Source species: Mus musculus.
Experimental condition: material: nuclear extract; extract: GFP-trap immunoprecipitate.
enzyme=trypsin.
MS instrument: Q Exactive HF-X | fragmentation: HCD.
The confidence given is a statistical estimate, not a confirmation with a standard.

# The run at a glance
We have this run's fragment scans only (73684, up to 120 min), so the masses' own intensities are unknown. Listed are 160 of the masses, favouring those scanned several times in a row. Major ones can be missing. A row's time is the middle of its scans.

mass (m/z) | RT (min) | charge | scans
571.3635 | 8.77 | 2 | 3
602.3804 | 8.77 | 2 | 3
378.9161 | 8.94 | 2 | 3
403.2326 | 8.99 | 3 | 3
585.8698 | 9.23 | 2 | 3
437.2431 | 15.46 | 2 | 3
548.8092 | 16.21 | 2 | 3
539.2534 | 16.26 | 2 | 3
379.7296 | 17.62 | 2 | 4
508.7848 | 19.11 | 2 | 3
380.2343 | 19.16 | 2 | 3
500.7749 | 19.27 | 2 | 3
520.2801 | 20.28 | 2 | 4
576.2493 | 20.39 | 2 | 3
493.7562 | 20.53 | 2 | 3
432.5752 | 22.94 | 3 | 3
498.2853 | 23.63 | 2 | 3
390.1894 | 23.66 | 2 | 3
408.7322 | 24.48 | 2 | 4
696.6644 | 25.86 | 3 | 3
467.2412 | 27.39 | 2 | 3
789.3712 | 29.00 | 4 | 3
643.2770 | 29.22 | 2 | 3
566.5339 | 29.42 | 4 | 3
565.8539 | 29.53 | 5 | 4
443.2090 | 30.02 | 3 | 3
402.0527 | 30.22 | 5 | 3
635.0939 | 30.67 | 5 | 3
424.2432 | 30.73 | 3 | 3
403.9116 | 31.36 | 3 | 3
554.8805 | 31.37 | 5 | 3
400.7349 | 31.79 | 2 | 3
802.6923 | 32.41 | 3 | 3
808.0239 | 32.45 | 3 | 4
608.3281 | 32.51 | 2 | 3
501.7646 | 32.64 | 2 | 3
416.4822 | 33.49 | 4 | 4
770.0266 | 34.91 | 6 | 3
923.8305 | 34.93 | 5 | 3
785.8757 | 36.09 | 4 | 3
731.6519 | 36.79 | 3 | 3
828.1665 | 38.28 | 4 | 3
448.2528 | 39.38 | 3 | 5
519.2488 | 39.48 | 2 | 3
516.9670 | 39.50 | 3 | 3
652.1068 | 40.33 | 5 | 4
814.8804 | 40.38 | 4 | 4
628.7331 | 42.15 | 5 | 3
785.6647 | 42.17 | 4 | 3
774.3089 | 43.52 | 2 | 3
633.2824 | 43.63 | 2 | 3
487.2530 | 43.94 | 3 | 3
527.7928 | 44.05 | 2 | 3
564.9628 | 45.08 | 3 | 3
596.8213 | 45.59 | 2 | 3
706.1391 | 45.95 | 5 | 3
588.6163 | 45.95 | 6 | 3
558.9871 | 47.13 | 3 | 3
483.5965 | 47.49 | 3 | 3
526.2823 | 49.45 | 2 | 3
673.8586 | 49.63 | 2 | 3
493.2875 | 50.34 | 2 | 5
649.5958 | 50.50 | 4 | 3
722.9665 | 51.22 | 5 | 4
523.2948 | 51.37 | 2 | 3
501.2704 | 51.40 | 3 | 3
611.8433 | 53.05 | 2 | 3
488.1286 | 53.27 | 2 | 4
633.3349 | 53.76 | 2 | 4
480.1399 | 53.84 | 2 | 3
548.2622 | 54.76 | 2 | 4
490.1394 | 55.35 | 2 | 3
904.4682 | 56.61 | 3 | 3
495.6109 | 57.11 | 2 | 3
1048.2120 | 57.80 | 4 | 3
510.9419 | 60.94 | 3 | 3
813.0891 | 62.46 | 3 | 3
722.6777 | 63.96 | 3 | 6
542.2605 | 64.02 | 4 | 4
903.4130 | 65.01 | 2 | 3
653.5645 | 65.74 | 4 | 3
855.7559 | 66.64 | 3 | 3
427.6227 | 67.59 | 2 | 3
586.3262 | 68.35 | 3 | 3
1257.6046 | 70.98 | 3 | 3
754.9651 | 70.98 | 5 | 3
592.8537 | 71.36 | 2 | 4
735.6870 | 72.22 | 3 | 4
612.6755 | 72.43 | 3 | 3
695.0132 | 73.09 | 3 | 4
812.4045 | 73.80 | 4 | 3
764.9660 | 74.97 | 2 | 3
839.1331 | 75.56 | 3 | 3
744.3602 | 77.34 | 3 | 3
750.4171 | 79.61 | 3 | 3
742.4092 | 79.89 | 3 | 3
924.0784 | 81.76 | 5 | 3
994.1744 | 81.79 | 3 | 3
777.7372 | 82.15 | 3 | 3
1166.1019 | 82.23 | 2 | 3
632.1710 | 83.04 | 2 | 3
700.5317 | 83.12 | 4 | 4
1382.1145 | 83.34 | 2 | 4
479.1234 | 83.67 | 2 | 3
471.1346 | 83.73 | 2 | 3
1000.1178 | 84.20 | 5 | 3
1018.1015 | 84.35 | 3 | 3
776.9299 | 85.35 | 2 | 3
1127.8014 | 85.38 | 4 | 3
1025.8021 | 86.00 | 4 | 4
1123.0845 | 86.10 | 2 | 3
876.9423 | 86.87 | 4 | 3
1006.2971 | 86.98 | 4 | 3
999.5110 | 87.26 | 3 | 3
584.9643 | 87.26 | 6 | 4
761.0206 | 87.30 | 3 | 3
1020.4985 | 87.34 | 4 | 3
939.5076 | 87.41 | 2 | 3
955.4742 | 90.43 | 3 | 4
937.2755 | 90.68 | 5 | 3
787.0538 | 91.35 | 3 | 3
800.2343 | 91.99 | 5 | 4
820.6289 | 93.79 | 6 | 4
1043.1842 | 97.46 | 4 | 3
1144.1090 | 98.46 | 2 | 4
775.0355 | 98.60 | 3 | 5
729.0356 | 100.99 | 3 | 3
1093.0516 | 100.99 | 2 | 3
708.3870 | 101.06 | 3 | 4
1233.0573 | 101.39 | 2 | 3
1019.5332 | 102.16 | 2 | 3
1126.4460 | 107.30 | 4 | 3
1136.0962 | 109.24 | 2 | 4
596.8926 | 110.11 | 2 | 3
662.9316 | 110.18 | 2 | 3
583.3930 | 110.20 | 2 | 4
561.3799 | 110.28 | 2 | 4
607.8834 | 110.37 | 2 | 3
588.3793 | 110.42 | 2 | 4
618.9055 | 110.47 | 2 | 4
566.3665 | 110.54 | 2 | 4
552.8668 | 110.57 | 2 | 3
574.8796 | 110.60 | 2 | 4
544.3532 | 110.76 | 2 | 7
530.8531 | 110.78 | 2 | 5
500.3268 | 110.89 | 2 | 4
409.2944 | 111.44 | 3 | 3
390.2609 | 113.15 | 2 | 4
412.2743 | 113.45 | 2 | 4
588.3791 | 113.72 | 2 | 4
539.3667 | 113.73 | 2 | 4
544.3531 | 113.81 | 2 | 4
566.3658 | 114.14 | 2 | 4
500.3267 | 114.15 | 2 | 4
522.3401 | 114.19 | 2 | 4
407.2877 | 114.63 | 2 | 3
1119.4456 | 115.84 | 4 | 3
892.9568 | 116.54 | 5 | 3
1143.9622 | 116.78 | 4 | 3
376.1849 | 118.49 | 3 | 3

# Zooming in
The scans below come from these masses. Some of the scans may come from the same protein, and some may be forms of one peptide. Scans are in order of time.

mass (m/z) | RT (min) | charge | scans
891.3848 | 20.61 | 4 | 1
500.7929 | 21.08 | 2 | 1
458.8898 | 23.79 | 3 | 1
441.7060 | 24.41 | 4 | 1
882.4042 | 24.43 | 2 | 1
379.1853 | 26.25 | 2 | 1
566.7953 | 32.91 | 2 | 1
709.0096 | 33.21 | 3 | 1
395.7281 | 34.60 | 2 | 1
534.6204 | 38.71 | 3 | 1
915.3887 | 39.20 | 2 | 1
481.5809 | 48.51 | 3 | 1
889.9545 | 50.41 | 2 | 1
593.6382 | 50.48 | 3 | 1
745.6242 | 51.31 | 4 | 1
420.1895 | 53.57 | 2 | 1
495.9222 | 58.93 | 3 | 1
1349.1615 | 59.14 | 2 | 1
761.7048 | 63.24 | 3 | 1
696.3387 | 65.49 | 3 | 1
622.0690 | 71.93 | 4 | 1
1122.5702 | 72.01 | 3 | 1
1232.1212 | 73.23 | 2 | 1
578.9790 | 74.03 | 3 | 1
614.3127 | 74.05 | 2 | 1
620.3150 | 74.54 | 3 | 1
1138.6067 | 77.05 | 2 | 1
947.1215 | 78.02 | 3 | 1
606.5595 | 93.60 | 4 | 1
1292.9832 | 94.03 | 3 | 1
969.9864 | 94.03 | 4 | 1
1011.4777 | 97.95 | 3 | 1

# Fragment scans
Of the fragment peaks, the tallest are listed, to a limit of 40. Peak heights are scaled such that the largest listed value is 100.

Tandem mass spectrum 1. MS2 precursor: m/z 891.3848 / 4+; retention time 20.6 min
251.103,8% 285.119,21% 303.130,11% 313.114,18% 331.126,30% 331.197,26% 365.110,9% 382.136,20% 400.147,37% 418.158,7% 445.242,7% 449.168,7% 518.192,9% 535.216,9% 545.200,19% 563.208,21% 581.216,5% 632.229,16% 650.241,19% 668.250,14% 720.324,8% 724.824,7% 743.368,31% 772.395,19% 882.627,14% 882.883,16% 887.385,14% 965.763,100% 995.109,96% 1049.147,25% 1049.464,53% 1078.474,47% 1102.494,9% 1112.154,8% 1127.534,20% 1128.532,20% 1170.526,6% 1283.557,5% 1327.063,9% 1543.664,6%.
Putative peptide: DGGTSYSPQENSHNHSALHSSNSHSSNPSNNPSK, 90%
Protein: WW domain-containing adapter protein with coiled-coil (Wac, Q924H7)
Labelled peaks: 331.197 -> y3, 445.242 -> y4, 743.368 -> y7, 1543.664 -> y15, 1170.526 -> y22^2, 965.763 -> y27^3, 331.126 -> b4, 418.158 -> b5, 581.216 -> b6, 668.250 -> b7, 1327.063 -> y25-NH3^2, 313.114 -> b4-H2O, 400.147 -> b5-H2O, 563.208 -> b6-H2O, 650.241 -> b7-H2O, 303.130 -> a4, 251.103 -> internal-SY

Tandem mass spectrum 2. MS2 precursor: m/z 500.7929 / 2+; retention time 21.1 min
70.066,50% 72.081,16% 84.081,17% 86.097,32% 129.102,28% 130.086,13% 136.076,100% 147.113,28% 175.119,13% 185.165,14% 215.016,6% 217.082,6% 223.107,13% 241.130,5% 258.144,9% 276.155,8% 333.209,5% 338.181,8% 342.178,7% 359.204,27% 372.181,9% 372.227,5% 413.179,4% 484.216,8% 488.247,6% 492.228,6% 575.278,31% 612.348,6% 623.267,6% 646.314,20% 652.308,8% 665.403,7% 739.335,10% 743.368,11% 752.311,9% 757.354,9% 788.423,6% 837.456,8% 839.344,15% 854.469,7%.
Putative peptide: LVNREIEK, 98%
Protein: KH domain-containing, RNA-binding, signal transduction-associated protein 3 (Khdrbs3, Q9R226)
Labelled peaks: 147.113 -> y1, 276.155 -> y2, 788.423 -> y6, 612.348 -> b5, 854.469 -> b7, 129.102 -> y1-H2O, 130.086 -> y1-NH3, 258.144 -> y2-H2O, 837.456 -> b7-NH3, 185.165 -> a2, 72.081 -> immonium V, 84.081 -> immonium K-NH3, 86.097 -> immonium L/I
Probable second peptide in the scan: YSEMSEEK [z=2] - 492.228 -> y4, 623.267 -> y5, 752.311 -> y6, 839.344 -> y7

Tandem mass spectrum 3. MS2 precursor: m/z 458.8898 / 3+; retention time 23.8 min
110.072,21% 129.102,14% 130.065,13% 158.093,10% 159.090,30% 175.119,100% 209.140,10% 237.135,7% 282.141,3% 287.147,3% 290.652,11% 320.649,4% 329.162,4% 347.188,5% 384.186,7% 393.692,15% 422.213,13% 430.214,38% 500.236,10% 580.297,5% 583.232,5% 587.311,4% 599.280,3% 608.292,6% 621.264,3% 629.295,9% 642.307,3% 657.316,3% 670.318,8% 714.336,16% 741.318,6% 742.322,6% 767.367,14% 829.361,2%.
Putative peptide: HVQGWPADHAEK, 99%
Protein: WW domain-containing adapter protein with coiled-coil (Wac, Q924H7)
Labelled peaks: 347.188 -> y3, 599.280 -> y5, 670.318 -> y6, 767.367 -> y7, 384.186 -> y7^2, 237.135 -> b2, 422.213 -> b4, 608.292 -> b5, 129.102 -> y1-H2O, 209.140 -> a2, 580.297 -> a5, 621.264 -> internal-PADHAE, 110.072 -> immonium H, 159.090 -> immonium W

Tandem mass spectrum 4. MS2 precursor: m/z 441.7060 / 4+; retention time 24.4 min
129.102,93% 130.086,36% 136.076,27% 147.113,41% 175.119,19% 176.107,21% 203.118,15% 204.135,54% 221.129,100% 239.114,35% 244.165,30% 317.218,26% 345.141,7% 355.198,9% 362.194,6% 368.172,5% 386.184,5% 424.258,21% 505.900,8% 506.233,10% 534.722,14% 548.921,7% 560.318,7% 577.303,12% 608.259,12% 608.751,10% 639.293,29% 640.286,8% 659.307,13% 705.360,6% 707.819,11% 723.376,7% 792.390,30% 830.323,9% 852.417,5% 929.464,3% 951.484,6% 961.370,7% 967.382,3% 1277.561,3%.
Putative peptide: TFTHSSSSHSQEMLGK, 99%
Protein: Zinc finger and BTB domain-containing protein 44 (Zbtb44, Q8R0A2)
Labelled peaks: 147.113 -> y1, 204.135 -> y2, 317.218 -> y3, 577.303 -> y5, 705.360 -> y6, 792.390 -> y7, 639.293 -> y12^2, 707.819 -> y13^2, 505.900 -> y14^3, 129.102 -> y1-H2O, 130.086 -> y1-NH3, 221.129 -> a2, 239.114 -> internal-TH, 345.141 -> internal-SQE, 368.172 -> internal-FTH-H2O, 386.184 -> internal-FTH, 506.233 -> y14^3 M+1

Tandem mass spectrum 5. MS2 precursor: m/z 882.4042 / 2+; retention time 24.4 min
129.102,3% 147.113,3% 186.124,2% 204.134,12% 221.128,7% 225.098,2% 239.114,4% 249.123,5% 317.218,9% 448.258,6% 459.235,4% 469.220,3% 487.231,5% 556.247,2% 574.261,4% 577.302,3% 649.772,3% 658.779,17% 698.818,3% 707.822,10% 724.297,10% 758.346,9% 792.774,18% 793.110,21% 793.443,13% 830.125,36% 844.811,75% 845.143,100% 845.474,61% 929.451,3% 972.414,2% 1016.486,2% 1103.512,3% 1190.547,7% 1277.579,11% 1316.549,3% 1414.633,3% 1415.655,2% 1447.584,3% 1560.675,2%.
Same neutral mass as scan 4, at another charge and at about the same time. The peaks in common include that scan's y1, y2, y3, y5 and y13^2.
Putative peptide: TFTHSSSSHSQEMLGK, 99%
Protein: Zinc finger and BTB domain-containing protein 44 (Zbtb44, Q8R0A2)
Labelled peaks: 147.113 -> y1, 204.134 -> y2, 317.218 -> y3, 448.258 -> y4, 577.302 -> y5, 929.451 -> y8, 1016.486 -> y9, 1103.512 -> y10, 1190.547 -> y11, 1277.579 -> y12, 1414.633 -> y13, 707.822 -> y13^2, 758.346 -> y14^2, 249.123 -> b2, 487.231 -> b4, 574.261 -> b5, 972.414 -> b9, 1316.549 -> b12, 658.779 -> b12^2, 1447.584 -> b13, 724.297 -> b13^2, 1560.675 -> b14, 129.102 -> y1-H2O, 186.124 -> y2-H2O, 698.818 -> y13-H2O^2, 469.220 -> b4-H2O, 556.247 -> b5-H2O, 649.772 -> b12-H2O^2, 221.128 -> a2, 459.235 -> a4

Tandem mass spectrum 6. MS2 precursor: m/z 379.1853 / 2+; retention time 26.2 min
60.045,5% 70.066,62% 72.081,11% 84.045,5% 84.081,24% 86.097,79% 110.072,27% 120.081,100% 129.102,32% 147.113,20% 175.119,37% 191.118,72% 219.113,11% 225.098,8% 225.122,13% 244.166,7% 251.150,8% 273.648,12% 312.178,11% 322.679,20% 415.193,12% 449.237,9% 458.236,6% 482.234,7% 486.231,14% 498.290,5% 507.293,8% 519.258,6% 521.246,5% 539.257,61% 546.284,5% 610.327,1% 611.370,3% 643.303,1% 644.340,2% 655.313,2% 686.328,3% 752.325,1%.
Putative peptide: AFGSGYR, 95%
Protein: Eukaryotic translation initiation factor 4B (Eif4b, Q8BGD9)
Labelled peaks: 175.119 -> y1, 482.234 -> y4, 539.257 -> y5, 686.328 -> y6, 219.113 -> b2, 521.246 -> y5-H2O, 191.118 -> a2, 60.045 -> immonium S, 120.081 -> immonium F

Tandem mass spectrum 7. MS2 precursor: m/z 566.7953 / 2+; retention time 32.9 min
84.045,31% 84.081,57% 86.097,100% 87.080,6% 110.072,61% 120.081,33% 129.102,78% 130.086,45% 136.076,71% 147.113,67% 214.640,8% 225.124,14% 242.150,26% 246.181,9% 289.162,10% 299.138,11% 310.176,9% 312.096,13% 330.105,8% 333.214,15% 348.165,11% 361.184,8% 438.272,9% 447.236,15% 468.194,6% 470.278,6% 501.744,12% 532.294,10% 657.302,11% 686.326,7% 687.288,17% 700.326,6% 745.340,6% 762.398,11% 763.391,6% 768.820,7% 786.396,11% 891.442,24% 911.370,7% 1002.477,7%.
Putative peptide: LQEALMHYK, 99%
Protein: UDP-N-acetylglucosamine--peptide N-acetylglucosaminyltransferase 110 kDa subunit (Ogt, Q8CGY8)
Labelled peaks: 147.113 -> y1, 310.176 -> y2, 447.236 -> y3, 762.398 -> y6, 891.442 -> y7, 242.150 -> b2, 129.102 -> y1-H2O, 130.086 -> y1-NH3, 1002.477 -> y8-NH3, 501.744 -> y8-NH3^2, 225.124 -> b2-NH3, 84.045 -> immonium E-H2O, 84.081 -> immonium K-NH3, 86.097 -> immonium L/I, 110.072 -> immonium H, 136.076 -> immonium Y

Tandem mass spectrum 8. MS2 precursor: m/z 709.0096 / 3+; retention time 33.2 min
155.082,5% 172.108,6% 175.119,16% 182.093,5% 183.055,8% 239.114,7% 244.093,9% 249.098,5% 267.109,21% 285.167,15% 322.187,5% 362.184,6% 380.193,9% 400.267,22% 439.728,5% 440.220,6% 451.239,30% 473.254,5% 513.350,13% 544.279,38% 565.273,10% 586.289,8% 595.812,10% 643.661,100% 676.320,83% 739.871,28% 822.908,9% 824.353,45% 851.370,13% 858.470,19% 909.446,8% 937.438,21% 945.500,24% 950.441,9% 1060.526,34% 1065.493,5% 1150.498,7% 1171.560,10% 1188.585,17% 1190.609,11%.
Putative peptide: HEIANSDGLQDSSEELPRK, 99%
Protein: Nibrin (Nbn, Q9R207)
Labelled peaks: 400.267 -> y3, 513.350 -> y4, 858.470 -> y7, 945.500 -> y8, 473.254 -> y8^2, 1060.526 -> y9, 1188.585 -> y10, 267.109 -> b2, 380.193 -> b3, 565.273 -> b5, 824.353 -> b8, 937.438 -> b9, 1065.493 -> b10, 1171.560 -> y10-NH3, 586.289 -> y10-NH3^2, 249.098 -> b2-H2O, 362.184 -> b3-H2O, 239.114 -> a2, 909.446 -> a9, 244.093 -> internal-QD

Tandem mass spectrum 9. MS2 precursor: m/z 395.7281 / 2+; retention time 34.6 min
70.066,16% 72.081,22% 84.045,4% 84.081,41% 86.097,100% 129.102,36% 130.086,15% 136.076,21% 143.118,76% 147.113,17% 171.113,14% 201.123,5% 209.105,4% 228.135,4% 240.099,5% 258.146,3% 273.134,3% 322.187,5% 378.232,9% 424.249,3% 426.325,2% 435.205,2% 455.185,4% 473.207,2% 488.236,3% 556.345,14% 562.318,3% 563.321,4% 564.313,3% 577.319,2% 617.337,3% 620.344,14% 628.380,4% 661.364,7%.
Putative peptide: unassigned

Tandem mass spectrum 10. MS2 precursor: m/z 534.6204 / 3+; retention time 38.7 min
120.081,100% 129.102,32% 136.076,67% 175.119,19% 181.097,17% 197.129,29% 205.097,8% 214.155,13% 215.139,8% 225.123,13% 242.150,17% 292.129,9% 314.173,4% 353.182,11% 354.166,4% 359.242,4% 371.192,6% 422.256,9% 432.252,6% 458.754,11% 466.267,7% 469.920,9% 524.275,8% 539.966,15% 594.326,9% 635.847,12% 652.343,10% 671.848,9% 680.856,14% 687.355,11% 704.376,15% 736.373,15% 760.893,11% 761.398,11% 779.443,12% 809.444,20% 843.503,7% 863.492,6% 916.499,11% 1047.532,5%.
Compared with scan 7, the neutral mass is about 469.26 Da heavier. Shared peaks include scan 7's b2. Moved by the same mass: scan 7's y2 to 779.443 (y6 here), y3 to 916.499 (y7 here).
Putative peptide: LQEALMHYKEAIR, 99%
Protein: UDP-N-acetylglucosamine--peptide N-acetylglucosaminyltransferase 110 kDa subunit (Ogt, Q8CGY8)
Labelled peaks: 175.119 -> y1, 359.242 -> y3, 779.443 -> y6, 916.499 -> y7, 458.754 -> y7^2, 1047.532 -> y8, 524.275 -> y8^2, 680.856 -> y11^2, 242.150 -> b2, 371.192 -> b3, 671.848 -> y11-H2O^2, 736.373 -> y12-NH3^2, 225.123 -> b2-NH3, 353.182 -> b3-H2O, 354.166 -> b3-NH3, 214.155 -> a2, 314.173 -> internal-EAL, 136.076 -> immonium Y

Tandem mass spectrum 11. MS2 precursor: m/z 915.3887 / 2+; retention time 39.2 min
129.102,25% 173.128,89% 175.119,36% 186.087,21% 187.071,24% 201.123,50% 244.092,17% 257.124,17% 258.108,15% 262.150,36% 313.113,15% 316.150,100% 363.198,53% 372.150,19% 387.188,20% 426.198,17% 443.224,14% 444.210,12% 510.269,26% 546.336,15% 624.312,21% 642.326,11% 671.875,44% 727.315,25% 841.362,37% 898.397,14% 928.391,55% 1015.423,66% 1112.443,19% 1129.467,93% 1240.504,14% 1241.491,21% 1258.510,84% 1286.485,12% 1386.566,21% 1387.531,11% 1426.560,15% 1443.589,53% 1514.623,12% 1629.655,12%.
Putative peptide: SLDAGQENSSNCNFTSR, 99%
Protein: Zinc finger and BTB domain-containing protein 44 (Zbtb44, Q8R0A2)
Labelled peaks: 175.119 -> y1, 262.150 -> y2, 363.198 -> y3, 510.269 -> y4, 624.312 -> y5, 727.315 -> y6, 841.362 -> y7, 928.391 -> y8, 1015.423 -> y9, 1129.467 -> y10, 1258.510 -> y11, 1386.566 -> y12, 1443.589 -> y13, 1514.623 -> y14, 1629.655 -> y15, 201.123 -> b2, 316.150 -> b3, 387.188 -> b4, 444.210 -> b5, 1112.443 -> y10-NH3, 1240.504 -> y11-H2O, 1241.491 -> y11-NH3, 1426.560 -> y13-NH3, 426.198 -> b5-H2O, 173.128 -> a2, 186.087 -> internal-GQ, 187.071 -> internal-DA, 244.092 -> internal-EN, 257.124 -> internal-AGQ, 258.108 -> internal-QE, 372.150 -> internal-QEN

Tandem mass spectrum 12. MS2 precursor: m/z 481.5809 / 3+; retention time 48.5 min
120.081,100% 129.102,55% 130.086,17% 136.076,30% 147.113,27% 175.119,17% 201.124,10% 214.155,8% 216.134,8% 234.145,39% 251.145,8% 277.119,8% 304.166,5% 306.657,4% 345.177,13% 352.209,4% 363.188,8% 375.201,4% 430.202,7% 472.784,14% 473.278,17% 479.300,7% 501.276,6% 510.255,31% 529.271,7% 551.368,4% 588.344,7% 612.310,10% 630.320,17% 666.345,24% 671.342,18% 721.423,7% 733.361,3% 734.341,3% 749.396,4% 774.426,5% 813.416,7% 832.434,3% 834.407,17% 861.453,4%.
Putative peptide: TGDRVTFGVFESK, 99%
Protein: Nibrin (Nbn, Q9R207)
Labelled peaks: 147.113 -> y1, 234.145 -> y2, 363.188 -> y3, 510.255 -> y4, 666.345 -> y6, 813.416 -> y7, 671.342 -> y12^2, 430.202 -> b4, 529.271 -> b5, 630.320 -> b6, 834.407 -> b8, 129.102 -> y1-H2O, 130.086 -> y1-NH3, 216.134 -> y2-H2O, 345.177 -> y3-H2O, 612.310 -> b6-H2O, 306.657 -> b6-H2O^2, 501.276 -> a5, 201.124 -> internal-VT, 277.119 -> internal-FE, 304.166 -> internal-FGV, 120.081 -> immonium F

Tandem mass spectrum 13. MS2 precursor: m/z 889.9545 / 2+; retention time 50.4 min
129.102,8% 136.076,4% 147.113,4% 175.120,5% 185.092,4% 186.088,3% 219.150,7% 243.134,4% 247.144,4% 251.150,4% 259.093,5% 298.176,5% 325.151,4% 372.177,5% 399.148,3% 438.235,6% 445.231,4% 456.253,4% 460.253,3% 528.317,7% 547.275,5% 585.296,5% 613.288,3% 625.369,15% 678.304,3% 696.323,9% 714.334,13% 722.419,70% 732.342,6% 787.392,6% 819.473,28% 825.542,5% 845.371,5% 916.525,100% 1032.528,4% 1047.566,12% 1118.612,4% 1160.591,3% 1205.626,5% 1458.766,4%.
Putative peptide: TTIEESAMPPPPPQGVK, 99%
Protein: Double-strand-break repair protein rad21 homolog (Rad21, Q61550)
Labelled peaks: 147.113 -> y1, 528.317 -> y5, 625.369 -> y6, 722.419 -> y7, 819.473 -> y8, 916.525 -> y9, 1047.566 -> y10, 1118.612 -> y11, 1205.626 -> y12, 445.231 -> b4, 732.342 -> b7, 129.102 -> y1-H2O, 185.092 -> b2-H2O, 298.176 -> b3-H2O, 714.334 -> b7-H2O, 845.371 -> b8-H2O, 186.088 -> internal-QG, 243.134 -> internal-IE, 259.093 -> internal-EE, 372.177 -> internal-IEE

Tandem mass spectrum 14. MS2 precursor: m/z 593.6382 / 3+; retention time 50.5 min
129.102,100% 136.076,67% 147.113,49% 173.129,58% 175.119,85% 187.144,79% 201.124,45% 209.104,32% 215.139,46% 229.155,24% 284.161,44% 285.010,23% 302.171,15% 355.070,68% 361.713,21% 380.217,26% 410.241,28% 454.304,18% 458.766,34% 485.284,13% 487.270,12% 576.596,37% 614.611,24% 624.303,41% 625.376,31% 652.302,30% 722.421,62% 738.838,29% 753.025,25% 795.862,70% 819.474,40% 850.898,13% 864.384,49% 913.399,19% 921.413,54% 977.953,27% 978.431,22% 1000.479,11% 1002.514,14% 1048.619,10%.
Same neutral mass as scan 13, at another charge and at about the same time. Recurring here: scan 13's y1, y7 and y8.
Putative peptide: TTIEESAMPPPPPQGVK, 90%
Protein: Double-strand-break repair protein rad21 homolog (Rad21, Q61550)
Labelled peaks: 147.113 -> y1, 722.421 -> y7, 361.713 -> y7^2, 819.474 -> y8, 410.241 -> y8^2, 458.766 -> y9^2, 129.102 -> y1-H2O, 229.155 -> y2-NH3

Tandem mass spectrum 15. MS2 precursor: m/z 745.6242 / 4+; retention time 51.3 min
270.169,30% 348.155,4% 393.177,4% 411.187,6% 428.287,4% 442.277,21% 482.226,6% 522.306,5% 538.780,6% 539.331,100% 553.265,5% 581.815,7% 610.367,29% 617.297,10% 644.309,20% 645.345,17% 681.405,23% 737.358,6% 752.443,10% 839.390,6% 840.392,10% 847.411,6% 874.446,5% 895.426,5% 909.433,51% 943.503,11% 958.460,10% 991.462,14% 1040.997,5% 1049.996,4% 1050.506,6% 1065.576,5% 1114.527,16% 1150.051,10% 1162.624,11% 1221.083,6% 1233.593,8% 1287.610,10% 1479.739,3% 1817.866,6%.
Putative peptide: VSAGR[+14.0157]GSMSSGLEFVSHNPPSEAAAPPVAR, 35%
Protein: Ataxin-2 (Atxn2, O70305), if the peptide is right
Labelled peaks: 442.277 -> y4, 539.331 -> y5, 270.169 -> y5^2, 610.367 -> y6, 681.405 -> y7, 752.443 -> y8, 1065.576 -> y11, 1162.624 -> y12, 581.815 -> y12^2, 847.411 -> b9, 991.462 -> b11, 1233.593 -> b13, 617.297 -> b13^2, 1479.739 -> b15, 1817.866 -> b18, 909.433 -> b18^2, 1049.996 -> b21^2, 1114.527 -> b22^2, 1150.051 -> b23^2, 1221.083 -> b25^2, 522.306 -> y5-NH3, 1040.997 -> b21-H2O^2, 411.187 -> internal-PPSE, 482.226 -> internal-PPSEA, 553.265 -> internal-PPSEAA, 1050.506 -> b21^2 M+1

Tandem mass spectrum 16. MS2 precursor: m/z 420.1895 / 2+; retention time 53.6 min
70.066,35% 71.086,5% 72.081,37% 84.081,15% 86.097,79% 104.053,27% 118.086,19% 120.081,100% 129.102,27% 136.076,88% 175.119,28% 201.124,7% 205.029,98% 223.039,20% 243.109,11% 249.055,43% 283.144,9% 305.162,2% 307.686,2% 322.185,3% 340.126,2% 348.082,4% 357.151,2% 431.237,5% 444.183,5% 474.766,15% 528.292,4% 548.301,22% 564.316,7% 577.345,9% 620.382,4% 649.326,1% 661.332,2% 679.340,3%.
Putative peptide: NQNSFMV, 85%
Protein: WW domain-containing adapter protein with coiled-coil (Wac, Q924H7)
Labelled peaks: 118.086 -> y1, 243.109 -> b2, 357.151 -> b3, 444.183 -> b4, 340.126 -> b3-NH3, 72.081 -> immonium V, 104.053 -> immonium M, 120.081 -> immonium F

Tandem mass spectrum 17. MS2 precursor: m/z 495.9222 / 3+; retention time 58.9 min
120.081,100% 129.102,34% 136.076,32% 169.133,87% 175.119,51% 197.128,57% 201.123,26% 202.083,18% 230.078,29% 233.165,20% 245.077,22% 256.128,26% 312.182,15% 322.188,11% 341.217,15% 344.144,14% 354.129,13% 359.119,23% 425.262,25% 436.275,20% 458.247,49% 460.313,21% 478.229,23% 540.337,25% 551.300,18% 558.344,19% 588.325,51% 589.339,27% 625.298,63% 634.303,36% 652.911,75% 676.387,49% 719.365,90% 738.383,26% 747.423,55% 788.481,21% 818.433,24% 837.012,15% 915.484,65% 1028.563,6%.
Putative peptide: NDEVLPVMYIHR, 99%
Protein: Smad nuclear-interacting protein 1 (Snip1, Q8BIZ6)
Labelled peaks: 175.119 -> y1, 425.262 -> y3, 588.325 -> y4, 719.365 -> y5, 818.433 -> y6, 915.484 -> y7, 458.247 -> y7^2, 1028.563 -> y8, 230.078 -> b2, 359.119 -> b3, 202.083 -> a2, 344.144 -> internal-DEV, 136.076 -> immonium Y
Probable second peptide in the scan: KYDAFLASESLIK [z=3] - 460.313 -> y4, 478.229 -> b4, 625.298 -> b5, 676.387 -> y6, 738.383 -> b6, 747.423 -> y7

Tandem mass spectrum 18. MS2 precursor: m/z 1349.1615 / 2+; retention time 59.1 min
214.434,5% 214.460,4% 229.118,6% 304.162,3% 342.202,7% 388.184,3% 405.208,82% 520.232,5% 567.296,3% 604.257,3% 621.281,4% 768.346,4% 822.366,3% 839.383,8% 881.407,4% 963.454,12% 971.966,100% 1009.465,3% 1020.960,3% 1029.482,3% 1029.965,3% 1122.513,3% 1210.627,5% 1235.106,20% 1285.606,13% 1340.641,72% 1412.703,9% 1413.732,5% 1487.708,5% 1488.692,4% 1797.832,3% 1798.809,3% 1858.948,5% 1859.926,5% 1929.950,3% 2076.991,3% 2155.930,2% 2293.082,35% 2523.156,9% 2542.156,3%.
Putative peptide: VEIIANDQGNRTTPSYVAFTDTER, 99%
Protein: Heat shock cognate 71 kDa protein (Hspa8, P63017) (or a close relative)
Labelled peaks: 304.162 -> y2, 405.208 -> y3, 520.232 -> y4, 621.281 -> y5, 768.346 -> y6, 839.383 -> y7, 1285.606 -> y11, 1487.708 -> y13, 971.966 -> y17^2, 1029.482 -> y18^2, 1235.106 -> y22^2, 229.118 -> b2, 342.202 -> b3, 1210.627 -> b11, 1412.703 -> b13, 1858.948 -> b17, 1929.950 -> b18, 2293.082 -> b21, 2523.156 -> b23, 388.184 -> y3-NH3, 604.257 -> y5-NH3, 822.366 -> y7-NH3, 1797.832 -> y16-NH3, 963.454 -> y17-NH3^2, 1020.960 -> y18-NH3^2, 1340.641 -> p-NH3^2

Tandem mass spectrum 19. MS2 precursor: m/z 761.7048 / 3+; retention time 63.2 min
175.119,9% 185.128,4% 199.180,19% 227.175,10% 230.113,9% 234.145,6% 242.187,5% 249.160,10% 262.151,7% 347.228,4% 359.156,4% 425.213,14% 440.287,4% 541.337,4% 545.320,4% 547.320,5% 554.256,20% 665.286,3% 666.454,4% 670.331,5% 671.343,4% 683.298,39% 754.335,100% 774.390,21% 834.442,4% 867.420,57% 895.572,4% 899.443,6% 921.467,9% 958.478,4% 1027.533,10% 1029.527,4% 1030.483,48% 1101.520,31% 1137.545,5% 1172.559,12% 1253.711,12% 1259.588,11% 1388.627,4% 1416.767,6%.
Putative peptide: NDFRLQPSSTSESMDQLLSK, 90%
Protein: Ataxin-2 (Atxn2, O70305)
Labelled peaks: 234.145 -> y2, 347.228 -> y3, 834.442 -> y7, 921.467 -> y8, 1137.545 -> y10, 1027.533 -> y18^2, 774.390 -> b6, 958.478 -> b8, 867.420 -> y16-NH3^2, 545.320 -> internal-FRLQ
Probable second peptide in the scan: IIKPTLTQESAAYIAEEYSR [z=3] - 175.119 -> y1, 227.175 -> b2, 262.151 -> y2, 425.213 -> y3, 554.256 -> y4, 666.454 -> b6, 683.298 -> y5, 754.335 -> y6, 1030.483 -> y8, 1101.520 -> y9, 1172.559 -> y10, 1253.711 -> b12, 1259.588 -> y11, 1388.627 -> y12, 1416.767 -> b13

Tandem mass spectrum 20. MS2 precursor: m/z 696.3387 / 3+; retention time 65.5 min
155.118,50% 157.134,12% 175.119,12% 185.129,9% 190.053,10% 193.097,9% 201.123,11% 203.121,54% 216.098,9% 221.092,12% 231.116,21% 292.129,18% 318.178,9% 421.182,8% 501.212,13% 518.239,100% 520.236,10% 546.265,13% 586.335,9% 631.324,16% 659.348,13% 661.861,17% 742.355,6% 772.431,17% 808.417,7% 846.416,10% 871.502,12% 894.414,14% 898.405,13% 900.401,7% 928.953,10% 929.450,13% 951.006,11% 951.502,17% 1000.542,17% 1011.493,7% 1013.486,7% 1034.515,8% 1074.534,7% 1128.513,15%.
Putative peptide: VMAEANHFIDLSQIPCNGK, 99%
Protein: UDP-N-acetylglucosamine--peptide N-acetylglucosaminyltransferase 110 kDa subunit (Ogt, Q8CGY8)
Labelled peaks: 318.178 -> y3, 421.182 -> y4, 518.239 -> y5, 631.324 -> y6, 846.416 -> y8, 1074.534 -> y10, 928.953 -> y17^2, 231.116 -> b2, 900.401 -> b8, 1013.486 -> b9, 1128.513 -> b10, 501.212 -> y5-NH3, 742.355 -> y7-NH3, 203.121 -> a2, 201.123 -> internal-LS, 216.098 -> internal-SQ, 929.450 -> y17^2 M+1

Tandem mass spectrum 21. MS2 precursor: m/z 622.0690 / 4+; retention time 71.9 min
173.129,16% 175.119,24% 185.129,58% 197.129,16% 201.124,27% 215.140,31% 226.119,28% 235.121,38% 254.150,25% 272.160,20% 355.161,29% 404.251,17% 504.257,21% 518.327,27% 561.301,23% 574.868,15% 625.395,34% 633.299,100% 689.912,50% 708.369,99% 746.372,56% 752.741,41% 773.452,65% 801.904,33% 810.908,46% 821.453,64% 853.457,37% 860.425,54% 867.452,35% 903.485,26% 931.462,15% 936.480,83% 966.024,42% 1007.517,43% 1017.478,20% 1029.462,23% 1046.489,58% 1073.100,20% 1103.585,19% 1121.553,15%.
Putative peptide: AIELQPHFPDAYCNLANALKEK, 60%
Protein: UDP-N-acetylglucosamine--peptide N-acetylglucosaminyltransferase 110 kDa subunit (Ogt, Q8CGY8), if the peptide is right
Labelled peaks: 404.251 -> y3, 773.452 -> y7, 1103.585 -> y10, 185.129 -> b2

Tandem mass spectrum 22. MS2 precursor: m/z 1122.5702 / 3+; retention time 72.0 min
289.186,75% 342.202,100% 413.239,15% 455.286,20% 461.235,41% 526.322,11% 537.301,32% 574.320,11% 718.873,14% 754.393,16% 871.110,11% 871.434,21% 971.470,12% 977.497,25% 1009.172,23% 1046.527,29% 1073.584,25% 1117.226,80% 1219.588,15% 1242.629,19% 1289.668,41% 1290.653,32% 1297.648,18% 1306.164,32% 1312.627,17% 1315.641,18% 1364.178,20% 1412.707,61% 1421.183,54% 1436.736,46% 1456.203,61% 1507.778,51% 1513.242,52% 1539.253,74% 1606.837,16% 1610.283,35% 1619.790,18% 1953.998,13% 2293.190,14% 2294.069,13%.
Compared with scan 18, the neutral mass is about 668.38 Da heavier. Recurring here: that scan's b3 and b13. Shifted by that mass: scan 18's y3 to 1073.584 (y10 here), y5 to 1289.668 (y12 here), y6 to 1436.736 (y13 here), y7 to 1507.778 (y14 here), y11 to 1953.998 (y18 here).
Putative peptide: VEIIANDQGNRTTPSYVAFTDTERLIGDAAK, 90%
Protein: Heat shock cognate 71 kDa protein (Hspa8, P63017) (or a close relative)
Labelled peaks: 289.186 -> y3, 461.235 -> y5, 574.320 -> y6, 1073.584 -> y10, 537.301 -> y10^2, 1289.668 -> y12, 1436.736 -> y13, 718.873 -> y13^2, 1507.778 -> y14, 754.393 -> y14^2, 1606.837 -> y15, 1953.998 -> y18, 977.497 -> y18^2, 1306.164 -> y24^2, 1456.203 -> y27^2, 1046.527 -> y29^3, 342.202 -> b3, 455.286 -> b4, 526.322 -> b5, 1412.707 -> b13, 1539.253 -> b28^2, 1610.283 -> b30^2, 1297.648 -> y24-NH3^2, 871.434 -> b16-H2O^2

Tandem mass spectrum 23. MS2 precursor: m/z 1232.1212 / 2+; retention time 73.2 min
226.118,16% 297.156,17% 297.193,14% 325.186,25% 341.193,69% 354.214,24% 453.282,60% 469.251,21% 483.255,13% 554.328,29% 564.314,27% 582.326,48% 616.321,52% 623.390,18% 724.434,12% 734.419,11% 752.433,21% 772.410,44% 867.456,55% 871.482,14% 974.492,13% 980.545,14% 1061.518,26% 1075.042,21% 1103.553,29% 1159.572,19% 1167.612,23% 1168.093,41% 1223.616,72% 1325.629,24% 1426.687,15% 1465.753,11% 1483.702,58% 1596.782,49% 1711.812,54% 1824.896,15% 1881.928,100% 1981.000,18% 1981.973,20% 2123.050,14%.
Putative peptide: [+42.0106]-SKGPAVGIDLGTTYSCVGVFQHGK, 99%
Protein: Heat shock cognate 71 kDa protein (Hspa8, P63017)
Labelled peaks: 341.193 -> y3, 469.251 -> y4, 616.321 -> y5, 772.410 -> y7, 871.482 -> y8, 974.492 -> y9, 1061.518 -> y10, 1325.629 -> y12, 1426.687 -> y13, 1483.702 -> y14, 1596.782 -> y15, 1711.812 -> y16, 1824.896 -> y17, 1881.928 -> y18, 1981.000 -> y19, 1075.042 -> y21^2, 1103.553 -> y22^2, 1167.612 -> y23^2, 483.255 -> b5, 582.326 -> b6, 752.433 -> b8, 867.456 -> b9, 980.545 -> b10, 2123.050 -> b21, 297.156 -> b3-H2O, 564.314 -> b6-H2O, 734.419 -> b8-H2O, 554.328 -> a6, 724.434 -> a8, 1223.616 -> p-NH3^2, 226.118 -> internal-GPA, 325.186 -> internal-GPAV, 354.214 -> internal-KGPA

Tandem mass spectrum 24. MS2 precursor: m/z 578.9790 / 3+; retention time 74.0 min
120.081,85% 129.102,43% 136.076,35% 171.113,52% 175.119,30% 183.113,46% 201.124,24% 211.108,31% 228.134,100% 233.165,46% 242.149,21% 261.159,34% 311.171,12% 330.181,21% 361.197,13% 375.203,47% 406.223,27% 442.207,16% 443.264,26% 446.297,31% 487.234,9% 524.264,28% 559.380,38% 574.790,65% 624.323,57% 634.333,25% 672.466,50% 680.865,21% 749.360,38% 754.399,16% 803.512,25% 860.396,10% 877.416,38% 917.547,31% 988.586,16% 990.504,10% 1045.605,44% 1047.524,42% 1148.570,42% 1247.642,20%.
Putative peptide: LNFIVTGLQDIDKCR, 99%
Protein: Mediator of RNA polymerase II transcription subunit 10 (Med10, Q9CXU0)
Labelled peaks: 175.119 -> y1, 406.223 -> y3, 634.333 -> y5, 749.360 -> y6, 877.416 -> y7, 990.504 -> y8, 1047.524 -> y9, 524.264 -> y9^2, 1148.570 -> y10, 574.790 -> y10^2, 1247.642 -> y11, 624.323 -> y11^2, 680.865 -> y12^2, 754.399 -> y13^2, 228.134 -> b2, 375.203 -> b3, 860.396 -> y7-NH3, 211.108 -> b2-NH3, 183.113 -> internal-VT-H2O, 201.124 -> internal-VT, 233.165 -> internal-FI-CO, 261.159 -> internal-FI, 120.081 -> immonium F
Probable second peptide in the scan: LGANMLISVLK [z=2] - 171.113 -> b2, 242.149 -> b3, 446.297 -> y4, 487.234 -> b5, 559.380 -> y5, 672.466 -> y6, 917.547 -> y8, 988.586 -> y9, 1045.605 -> y10

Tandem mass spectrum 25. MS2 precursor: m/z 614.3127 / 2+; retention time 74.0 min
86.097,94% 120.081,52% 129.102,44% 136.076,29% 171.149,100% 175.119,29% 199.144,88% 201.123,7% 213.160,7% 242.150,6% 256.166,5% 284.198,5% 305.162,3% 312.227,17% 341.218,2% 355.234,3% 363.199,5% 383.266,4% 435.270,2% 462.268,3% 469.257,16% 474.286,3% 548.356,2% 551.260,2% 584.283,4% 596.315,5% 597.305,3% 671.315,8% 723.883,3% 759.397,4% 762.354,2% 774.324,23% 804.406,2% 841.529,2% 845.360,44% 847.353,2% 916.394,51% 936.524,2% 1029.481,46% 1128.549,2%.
Putative peptide: VVLAACSDFFR, 99%
Protein: Zinc finger and BTB domain-containing protein 44 (Zbtb44, Q8R0A2)
Labelled peaks: 175.119 -> y1, 469.257 -> y3, 584.283 -> y4, 671.315 -> y5, 774.324 -> y6, 845.360 -> y7, 916.394 -> y8, 1029.481 -> y9, 1128.549 -> y10, 199.144 -> b2, 312.227 -> b3, 383.266 -> b4, 305.162 -> y2-NH3, 171.149 -> a2, 213.160 -> internal-VL, 256.166 -> internal-LAA, 284.198 -> internal-VLA, 355.234 -> internal-VLAA, 86.097 -> immonium L/I, 120.081 -> immonium F

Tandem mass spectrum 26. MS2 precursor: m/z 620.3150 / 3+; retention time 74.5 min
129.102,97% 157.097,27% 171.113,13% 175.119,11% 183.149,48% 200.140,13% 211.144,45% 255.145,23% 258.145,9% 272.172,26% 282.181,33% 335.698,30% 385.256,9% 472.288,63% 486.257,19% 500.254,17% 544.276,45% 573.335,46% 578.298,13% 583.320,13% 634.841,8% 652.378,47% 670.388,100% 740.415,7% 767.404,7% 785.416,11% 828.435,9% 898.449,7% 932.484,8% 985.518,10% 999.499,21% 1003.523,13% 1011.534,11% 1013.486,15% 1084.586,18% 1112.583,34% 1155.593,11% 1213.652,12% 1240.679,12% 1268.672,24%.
Putative peptide: unknown
Some peaks fit a peptide that may have been co-isolated: GVTGVDLYRGHIPLAFDPTSIPR [z=4] - 157.097 -> b2, 175.119 -> y1, 258.145 -> b3, 272.172 -> y2, 385.256 -> y3, 472.288 -> y4, 573.335 -> y5, 670.388 -> y6, 785.416 -> y7, 932.484 -> y8, 1003.523 -> y9, 1155.593 -> b11, 1213.652 -> y11, 1268.672 -> b12

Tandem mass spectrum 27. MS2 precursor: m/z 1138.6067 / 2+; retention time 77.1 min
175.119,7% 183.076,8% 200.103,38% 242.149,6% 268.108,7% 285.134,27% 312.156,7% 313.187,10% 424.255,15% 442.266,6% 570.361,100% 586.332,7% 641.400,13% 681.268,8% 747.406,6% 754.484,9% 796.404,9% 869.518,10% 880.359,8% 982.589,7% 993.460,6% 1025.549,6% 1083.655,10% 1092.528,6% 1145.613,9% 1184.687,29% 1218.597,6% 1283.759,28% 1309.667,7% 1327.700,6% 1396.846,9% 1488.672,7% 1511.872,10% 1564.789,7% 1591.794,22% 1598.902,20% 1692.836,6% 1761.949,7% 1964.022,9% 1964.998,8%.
Putative peptide: AQLSDYSDIVTTLDLAPPTKK, 99%
Protein: Double-strand-break repair protein rad21 homolog (Rad21, Q61550)
Labelled peaks: 570.361 -> y5, 641.400 -> y6, 754.484 -> y7, 869.518 -> y8, 982.589 -> y9, 1083.655 -> y10, 1184.687 -> y11, 1283.759 -> y12, 1396.846 -> y13, 1511.872 -> y14, 1598.902 -> y15, 1761.949 -> y16, 1964.022 -> y18, 200.103 -> b2, 313.187 -> b3, 880.359 -> b8, 993.460 -> b9, 1092.528 -> b10, 183.076 -> b2-NH3, 242.149 -> internal-QL, 424.255 -> internal-PPTK

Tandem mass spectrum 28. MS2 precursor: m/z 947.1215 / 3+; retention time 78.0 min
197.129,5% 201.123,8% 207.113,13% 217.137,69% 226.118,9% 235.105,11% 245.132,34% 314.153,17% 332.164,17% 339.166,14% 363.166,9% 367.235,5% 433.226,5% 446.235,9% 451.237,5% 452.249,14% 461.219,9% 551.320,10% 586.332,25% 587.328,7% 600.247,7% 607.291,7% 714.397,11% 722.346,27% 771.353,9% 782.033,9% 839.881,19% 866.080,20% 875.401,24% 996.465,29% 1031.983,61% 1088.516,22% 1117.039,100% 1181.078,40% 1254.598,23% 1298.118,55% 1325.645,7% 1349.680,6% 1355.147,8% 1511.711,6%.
Putative peptide: MLSFQGLAELAHREYQAGDFEAAER, 99%
Protein: UDP-N-acetylglucosamine--peptide N-acetylglucosaminyltransferase 110 kDa subunit (Ogt, Q8CGY8)
Labelled peaks: 446.235 -> y4, 722.346 -> y6, 771.353 -> y13^2, 839.881 -> y14^2, 875.401 -> y15^2, 996.465 -> y17^2, 1031.983 -> y18^2, 1088.516 -> y19^2, 1117.039 -> y20^2, 1254.598 -> y22^2, 1298.118 -> y23^2, 245.132 -> b2, 332.164 -> b3, 607.291 -> b5, 314.153 -> b3-H2O, 461.219 -> b4-H2O, 217.137 -> a2, 201.123 -> internal-LS, 363.166 -> internal-SFQ

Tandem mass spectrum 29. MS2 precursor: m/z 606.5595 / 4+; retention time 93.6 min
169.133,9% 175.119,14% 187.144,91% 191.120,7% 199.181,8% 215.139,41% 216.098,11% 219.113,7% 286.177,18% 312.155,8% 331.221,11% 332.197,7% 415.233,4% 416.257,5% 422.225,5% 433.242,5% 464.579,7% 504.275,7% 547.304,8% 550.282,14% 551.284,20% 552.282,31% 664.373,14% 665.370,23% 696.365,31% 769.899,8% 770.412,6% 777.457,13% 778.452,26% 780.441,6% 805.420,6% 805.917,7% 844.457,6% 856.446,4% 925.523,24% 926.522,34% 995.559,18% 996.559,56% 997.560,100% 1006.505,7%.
Putative peptide: SQPVDSSLAFPWTFPFGIDRR, 90%
Protein: Zinc finger and BTB domain-containing protein 44 (Zbtb44, Q8R0A2)
Labelled peaks: 175.119 -> y1, 331.221 -> y2, 504.275 -> y8^2, 696.365 -> y11^2, 464.579 -> y11^3, 769.899 -> y12^2, 805.420 -> y13^2, 1006.505 -> y17^2, 216.098 -> b2, 422.225 -> y7-NH3^2, 805.917 -> y13^2 M+1

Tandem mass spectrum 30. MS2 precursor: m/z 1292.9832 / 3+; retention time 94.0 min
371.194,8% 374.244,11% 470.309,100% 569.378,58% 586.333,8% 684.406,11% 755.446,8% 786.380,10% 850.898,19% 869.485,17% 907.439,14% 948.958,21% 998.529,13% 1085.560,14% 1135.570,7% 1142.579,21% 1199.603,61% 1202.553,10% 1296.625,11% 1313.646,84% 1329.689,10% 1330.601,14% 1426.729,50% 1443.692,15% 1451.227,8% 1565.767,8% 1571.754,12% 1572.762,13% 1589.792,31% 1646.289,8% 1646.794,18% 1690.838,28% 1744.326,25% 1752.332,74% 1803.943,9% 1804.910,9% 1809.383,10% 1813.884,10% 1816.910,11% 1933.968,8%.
Putative peptide: FLIPDYNDEIRQAQLQELTYLNGGSENADVPVVR, 99%
Protein: KH domain-containing, RNA-binding, signal transduction-associated protein 3 (Khdrbs3, Q9R226)
Labelled peaks: 470.309 -> y4, 569.378 -> y5, 684.406 -> y6, 755.446 -> y7, 869.485 -> y8, 998.529 -> y9, 1085.560 -> y10, 1142.579 -> y11, 1199.603 -> y12, 1313.646 -> y13, 1426.729 -> y14, 1589.792 -> y15, 1690.838 -> y16, 374.244 -> b3, 1816.910 -> b15, 1296.625 -> y13-NH3, 1572.762 -> y15-NH3, 1135.570 -> b19-H2O^2, 1744.326 -> b31-NH3^2, 371.194 -> internal-LQE

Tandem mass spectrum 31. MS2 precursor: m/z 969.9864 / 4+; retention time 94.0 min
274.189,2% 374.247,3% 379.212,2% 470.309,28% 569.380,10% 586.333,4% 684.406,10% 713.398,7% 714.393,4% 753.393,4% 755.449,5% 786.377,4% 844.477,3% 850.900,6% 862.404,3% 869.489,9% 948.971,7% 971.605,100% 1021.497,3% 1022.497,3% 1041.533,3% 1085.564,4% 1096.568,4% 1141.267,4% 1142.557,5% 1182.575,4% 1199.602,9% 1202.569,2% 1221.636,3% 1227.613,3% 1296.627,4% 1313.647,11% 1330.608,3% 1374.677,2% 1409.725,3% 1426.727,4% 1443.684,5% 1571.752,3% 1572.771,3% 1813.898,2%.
Same neutral mass as scan 30, at another charge and at about the same time. Recurring here: that scan's y5, y6, y7, y8, y10, y12, y13 and y14.
Putative peptide: FLIPDYNDEIRQAQLQELTYLNGGSENADVPVVR, 90%
Protein: KH domain-containing, RNA-binding, signal transduction-associated protein 3 (Khdrbs3, Q9R226)
Labelled peaks: 274.189 -> y2, 470.309 -> y4, 569.380 -> y5, 684.406 -> y6, 755.449 -> y7, 869.489 -> y8, 1085.564 -> y10, 1199.602 -> y12, 1313.647 -> y13, 1426.727 -> y14, 374.247 -> b3, 586.333 -> b5, 1182.575 -> y12-NH3, 1296.627 -> y13-NH3, 1409.725 -> y14-NH3, 1572.771 -> y15-NH3, 1022.497 -> y19-NH3^2, 1202.569 -> b10-H2O

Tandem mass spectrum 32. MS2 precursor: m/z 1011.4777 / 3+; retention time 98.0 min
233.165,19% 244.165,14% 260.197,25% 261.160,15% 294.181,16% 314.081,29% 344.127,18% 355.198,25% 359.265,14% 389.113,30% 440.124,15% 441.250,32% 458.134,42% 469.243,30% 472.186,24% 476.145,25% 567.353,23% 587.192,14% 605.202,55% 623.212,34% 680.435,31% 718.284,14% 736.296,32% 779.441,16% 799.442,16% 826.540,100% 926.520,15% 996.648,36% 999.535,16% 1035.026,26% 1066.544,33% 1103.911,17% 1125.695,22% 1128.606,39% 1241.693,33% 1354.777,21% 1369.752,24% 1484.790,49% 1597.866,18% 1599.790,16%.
Putative peptide: unassigned

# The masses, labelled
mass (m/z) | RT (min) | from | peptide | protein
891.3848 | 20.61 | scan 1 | DGGTSYSPQENSHNHSALHSSNSHSSNPSNNPSK | Wac
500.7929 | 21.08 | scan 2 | LVNREIEK | Khdrbs3
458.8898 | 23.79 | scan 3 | HVQGWPADHAEK | Wac
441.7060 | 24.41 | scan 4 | TFTHSSSSHSQEMLGK | Zbtb44
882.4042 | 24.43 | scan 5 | TFTHSSSSHSQEMLGK | Zbtb44
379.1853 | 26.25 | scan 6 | AFGSGYR | Eif4b
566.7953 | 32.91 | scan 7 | LQEALMHYK | Ogt
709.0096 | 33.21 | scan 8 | HEIANSDGLQDSSEELPRK | Nbn
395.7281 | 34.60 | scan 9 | not assigned | -
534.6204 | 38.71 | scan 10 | LQEALMHYKEAIR | Ogt
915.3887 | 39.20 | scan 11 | SLDAGQENSSNCNFTSR | Zbtb44
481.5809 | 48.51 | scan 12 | TGDRVTFGVFESK | Nbn
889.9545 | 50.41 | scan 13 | TTIEESAMPPPPPQGVK | Rad21
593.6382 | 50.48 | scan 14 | TTIEESAMPPPPPQGVK | Rad21
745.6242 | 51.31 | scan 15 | VSAGR[+14.0157]GSMSSGLEFVSHNPPSEAAAPPVAR (only a guess) | Atxn2, if the peptide is right
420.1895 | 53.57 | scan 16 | NQNSFMV | Wac
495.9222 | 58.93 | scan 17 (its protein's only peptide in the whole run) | NDEVLPVMYIHR | Snip1 (rests on one peptide)
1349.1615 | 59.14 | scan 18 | VEIIANDQGNRTTPSYVAFTDTER | Hspa8 (or a close relative)
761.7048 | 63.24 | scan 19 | NDFRLQPSSTSESMDQLLSK | Atxn2
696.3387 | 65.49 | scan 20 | VMAEANHFIDLSQIPCNGK | Ogt
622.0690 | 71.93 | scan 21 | AIELQPHFPDAYCNLANALKEK (uncertain) | Ogt, if the peptide is right
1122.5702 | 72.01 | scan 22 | VEIIANDQGNRTTPSYVAFTDTERLIGDAAK | Hspa8 (or a close relative)
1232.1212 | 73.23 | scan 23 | [+42.0106]-SKGPAVGIDLGTTYSCVGVFQHGK | Hspa8
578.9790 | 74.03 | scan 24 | LNFIVTGLQDIDKCR | Med10
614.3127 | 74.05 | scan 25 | VVLAACSDFFR | Zbtb44
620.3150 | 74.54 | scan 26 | not assigned | -
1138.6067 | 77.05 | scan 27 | AQLSDYSDIVTTLDLAPPTKK | Rad21
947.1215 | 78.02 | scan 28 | MLSFQGLAELAHREYQAGDFEAAER | Ogt
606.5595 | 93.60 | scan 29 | SQPVDSSLAFPWTFPFGIDRR | Zbtb44
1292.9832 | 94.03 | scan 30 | FLIPDYNDEIRQAQLQELTYLNGGSENADVPVVR | Khdrbs3
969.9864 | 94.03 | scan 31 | FLIPDYNDEIRQAQLQELTYLNGGSENADVPVVR | Khdrbs3
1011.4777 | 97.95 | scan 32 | not assigned | -

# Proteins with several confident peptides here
- Scans 1, 3 and 16: 3 peptides of WW domain-containing adapter protein with coiled-coil (Wac, Q924H7). These scans cover residues 90-123, 569-580 and 640-646 of its 646 residues.
- Scans 2, 30 and 31: 2 peptides of KH domain-containing, RNA-binding, signal transduction-associated protein 3 (Khdrbs3, Q9R226). These scans cover residues 26-33 and 154-187 of its 346 residues.
- Scans 4, 5, 11, 25 and 29: 4 peptides of Zinc finger and BTB domain-containing protein 44 (Zbtb44, Q8R0A2). These scans cover residues 5-20, 47-57, 140-156 and 219-239 of its 453 residues.
- Scans 7, 10, 20 and 28: 4 peptides of UDP-N-acetylglucosamine--peptide N-acetylglucosaminyltransferase 110 kDa subunit (Ogt, Q8CGY8). These scans cover residues 18-42, 377-389 and 605-623 of its 1046 residues. Scan 21 may belong here too.
- Scans 8 and 12: 2 peptides of Nibrin (Nbn, Q9R207). These scans cover residues 93-105 and 633-651 of its 751 residues.
- Scans 13, 14 and 27: 2 peptides of Double-strand-break repair protein rad21 homolog (Rad21, Q61550). These scans cover residues 339-359 and 465-481 of its 635 residues.
- Scans 18, 22 and 23: 3 peptides of Heat shock cognate 71 kDa protein (Hspa8, P63017). These scans cover residues 2-56 of its 646 residues. 2 of the peptides could also come from a close relative.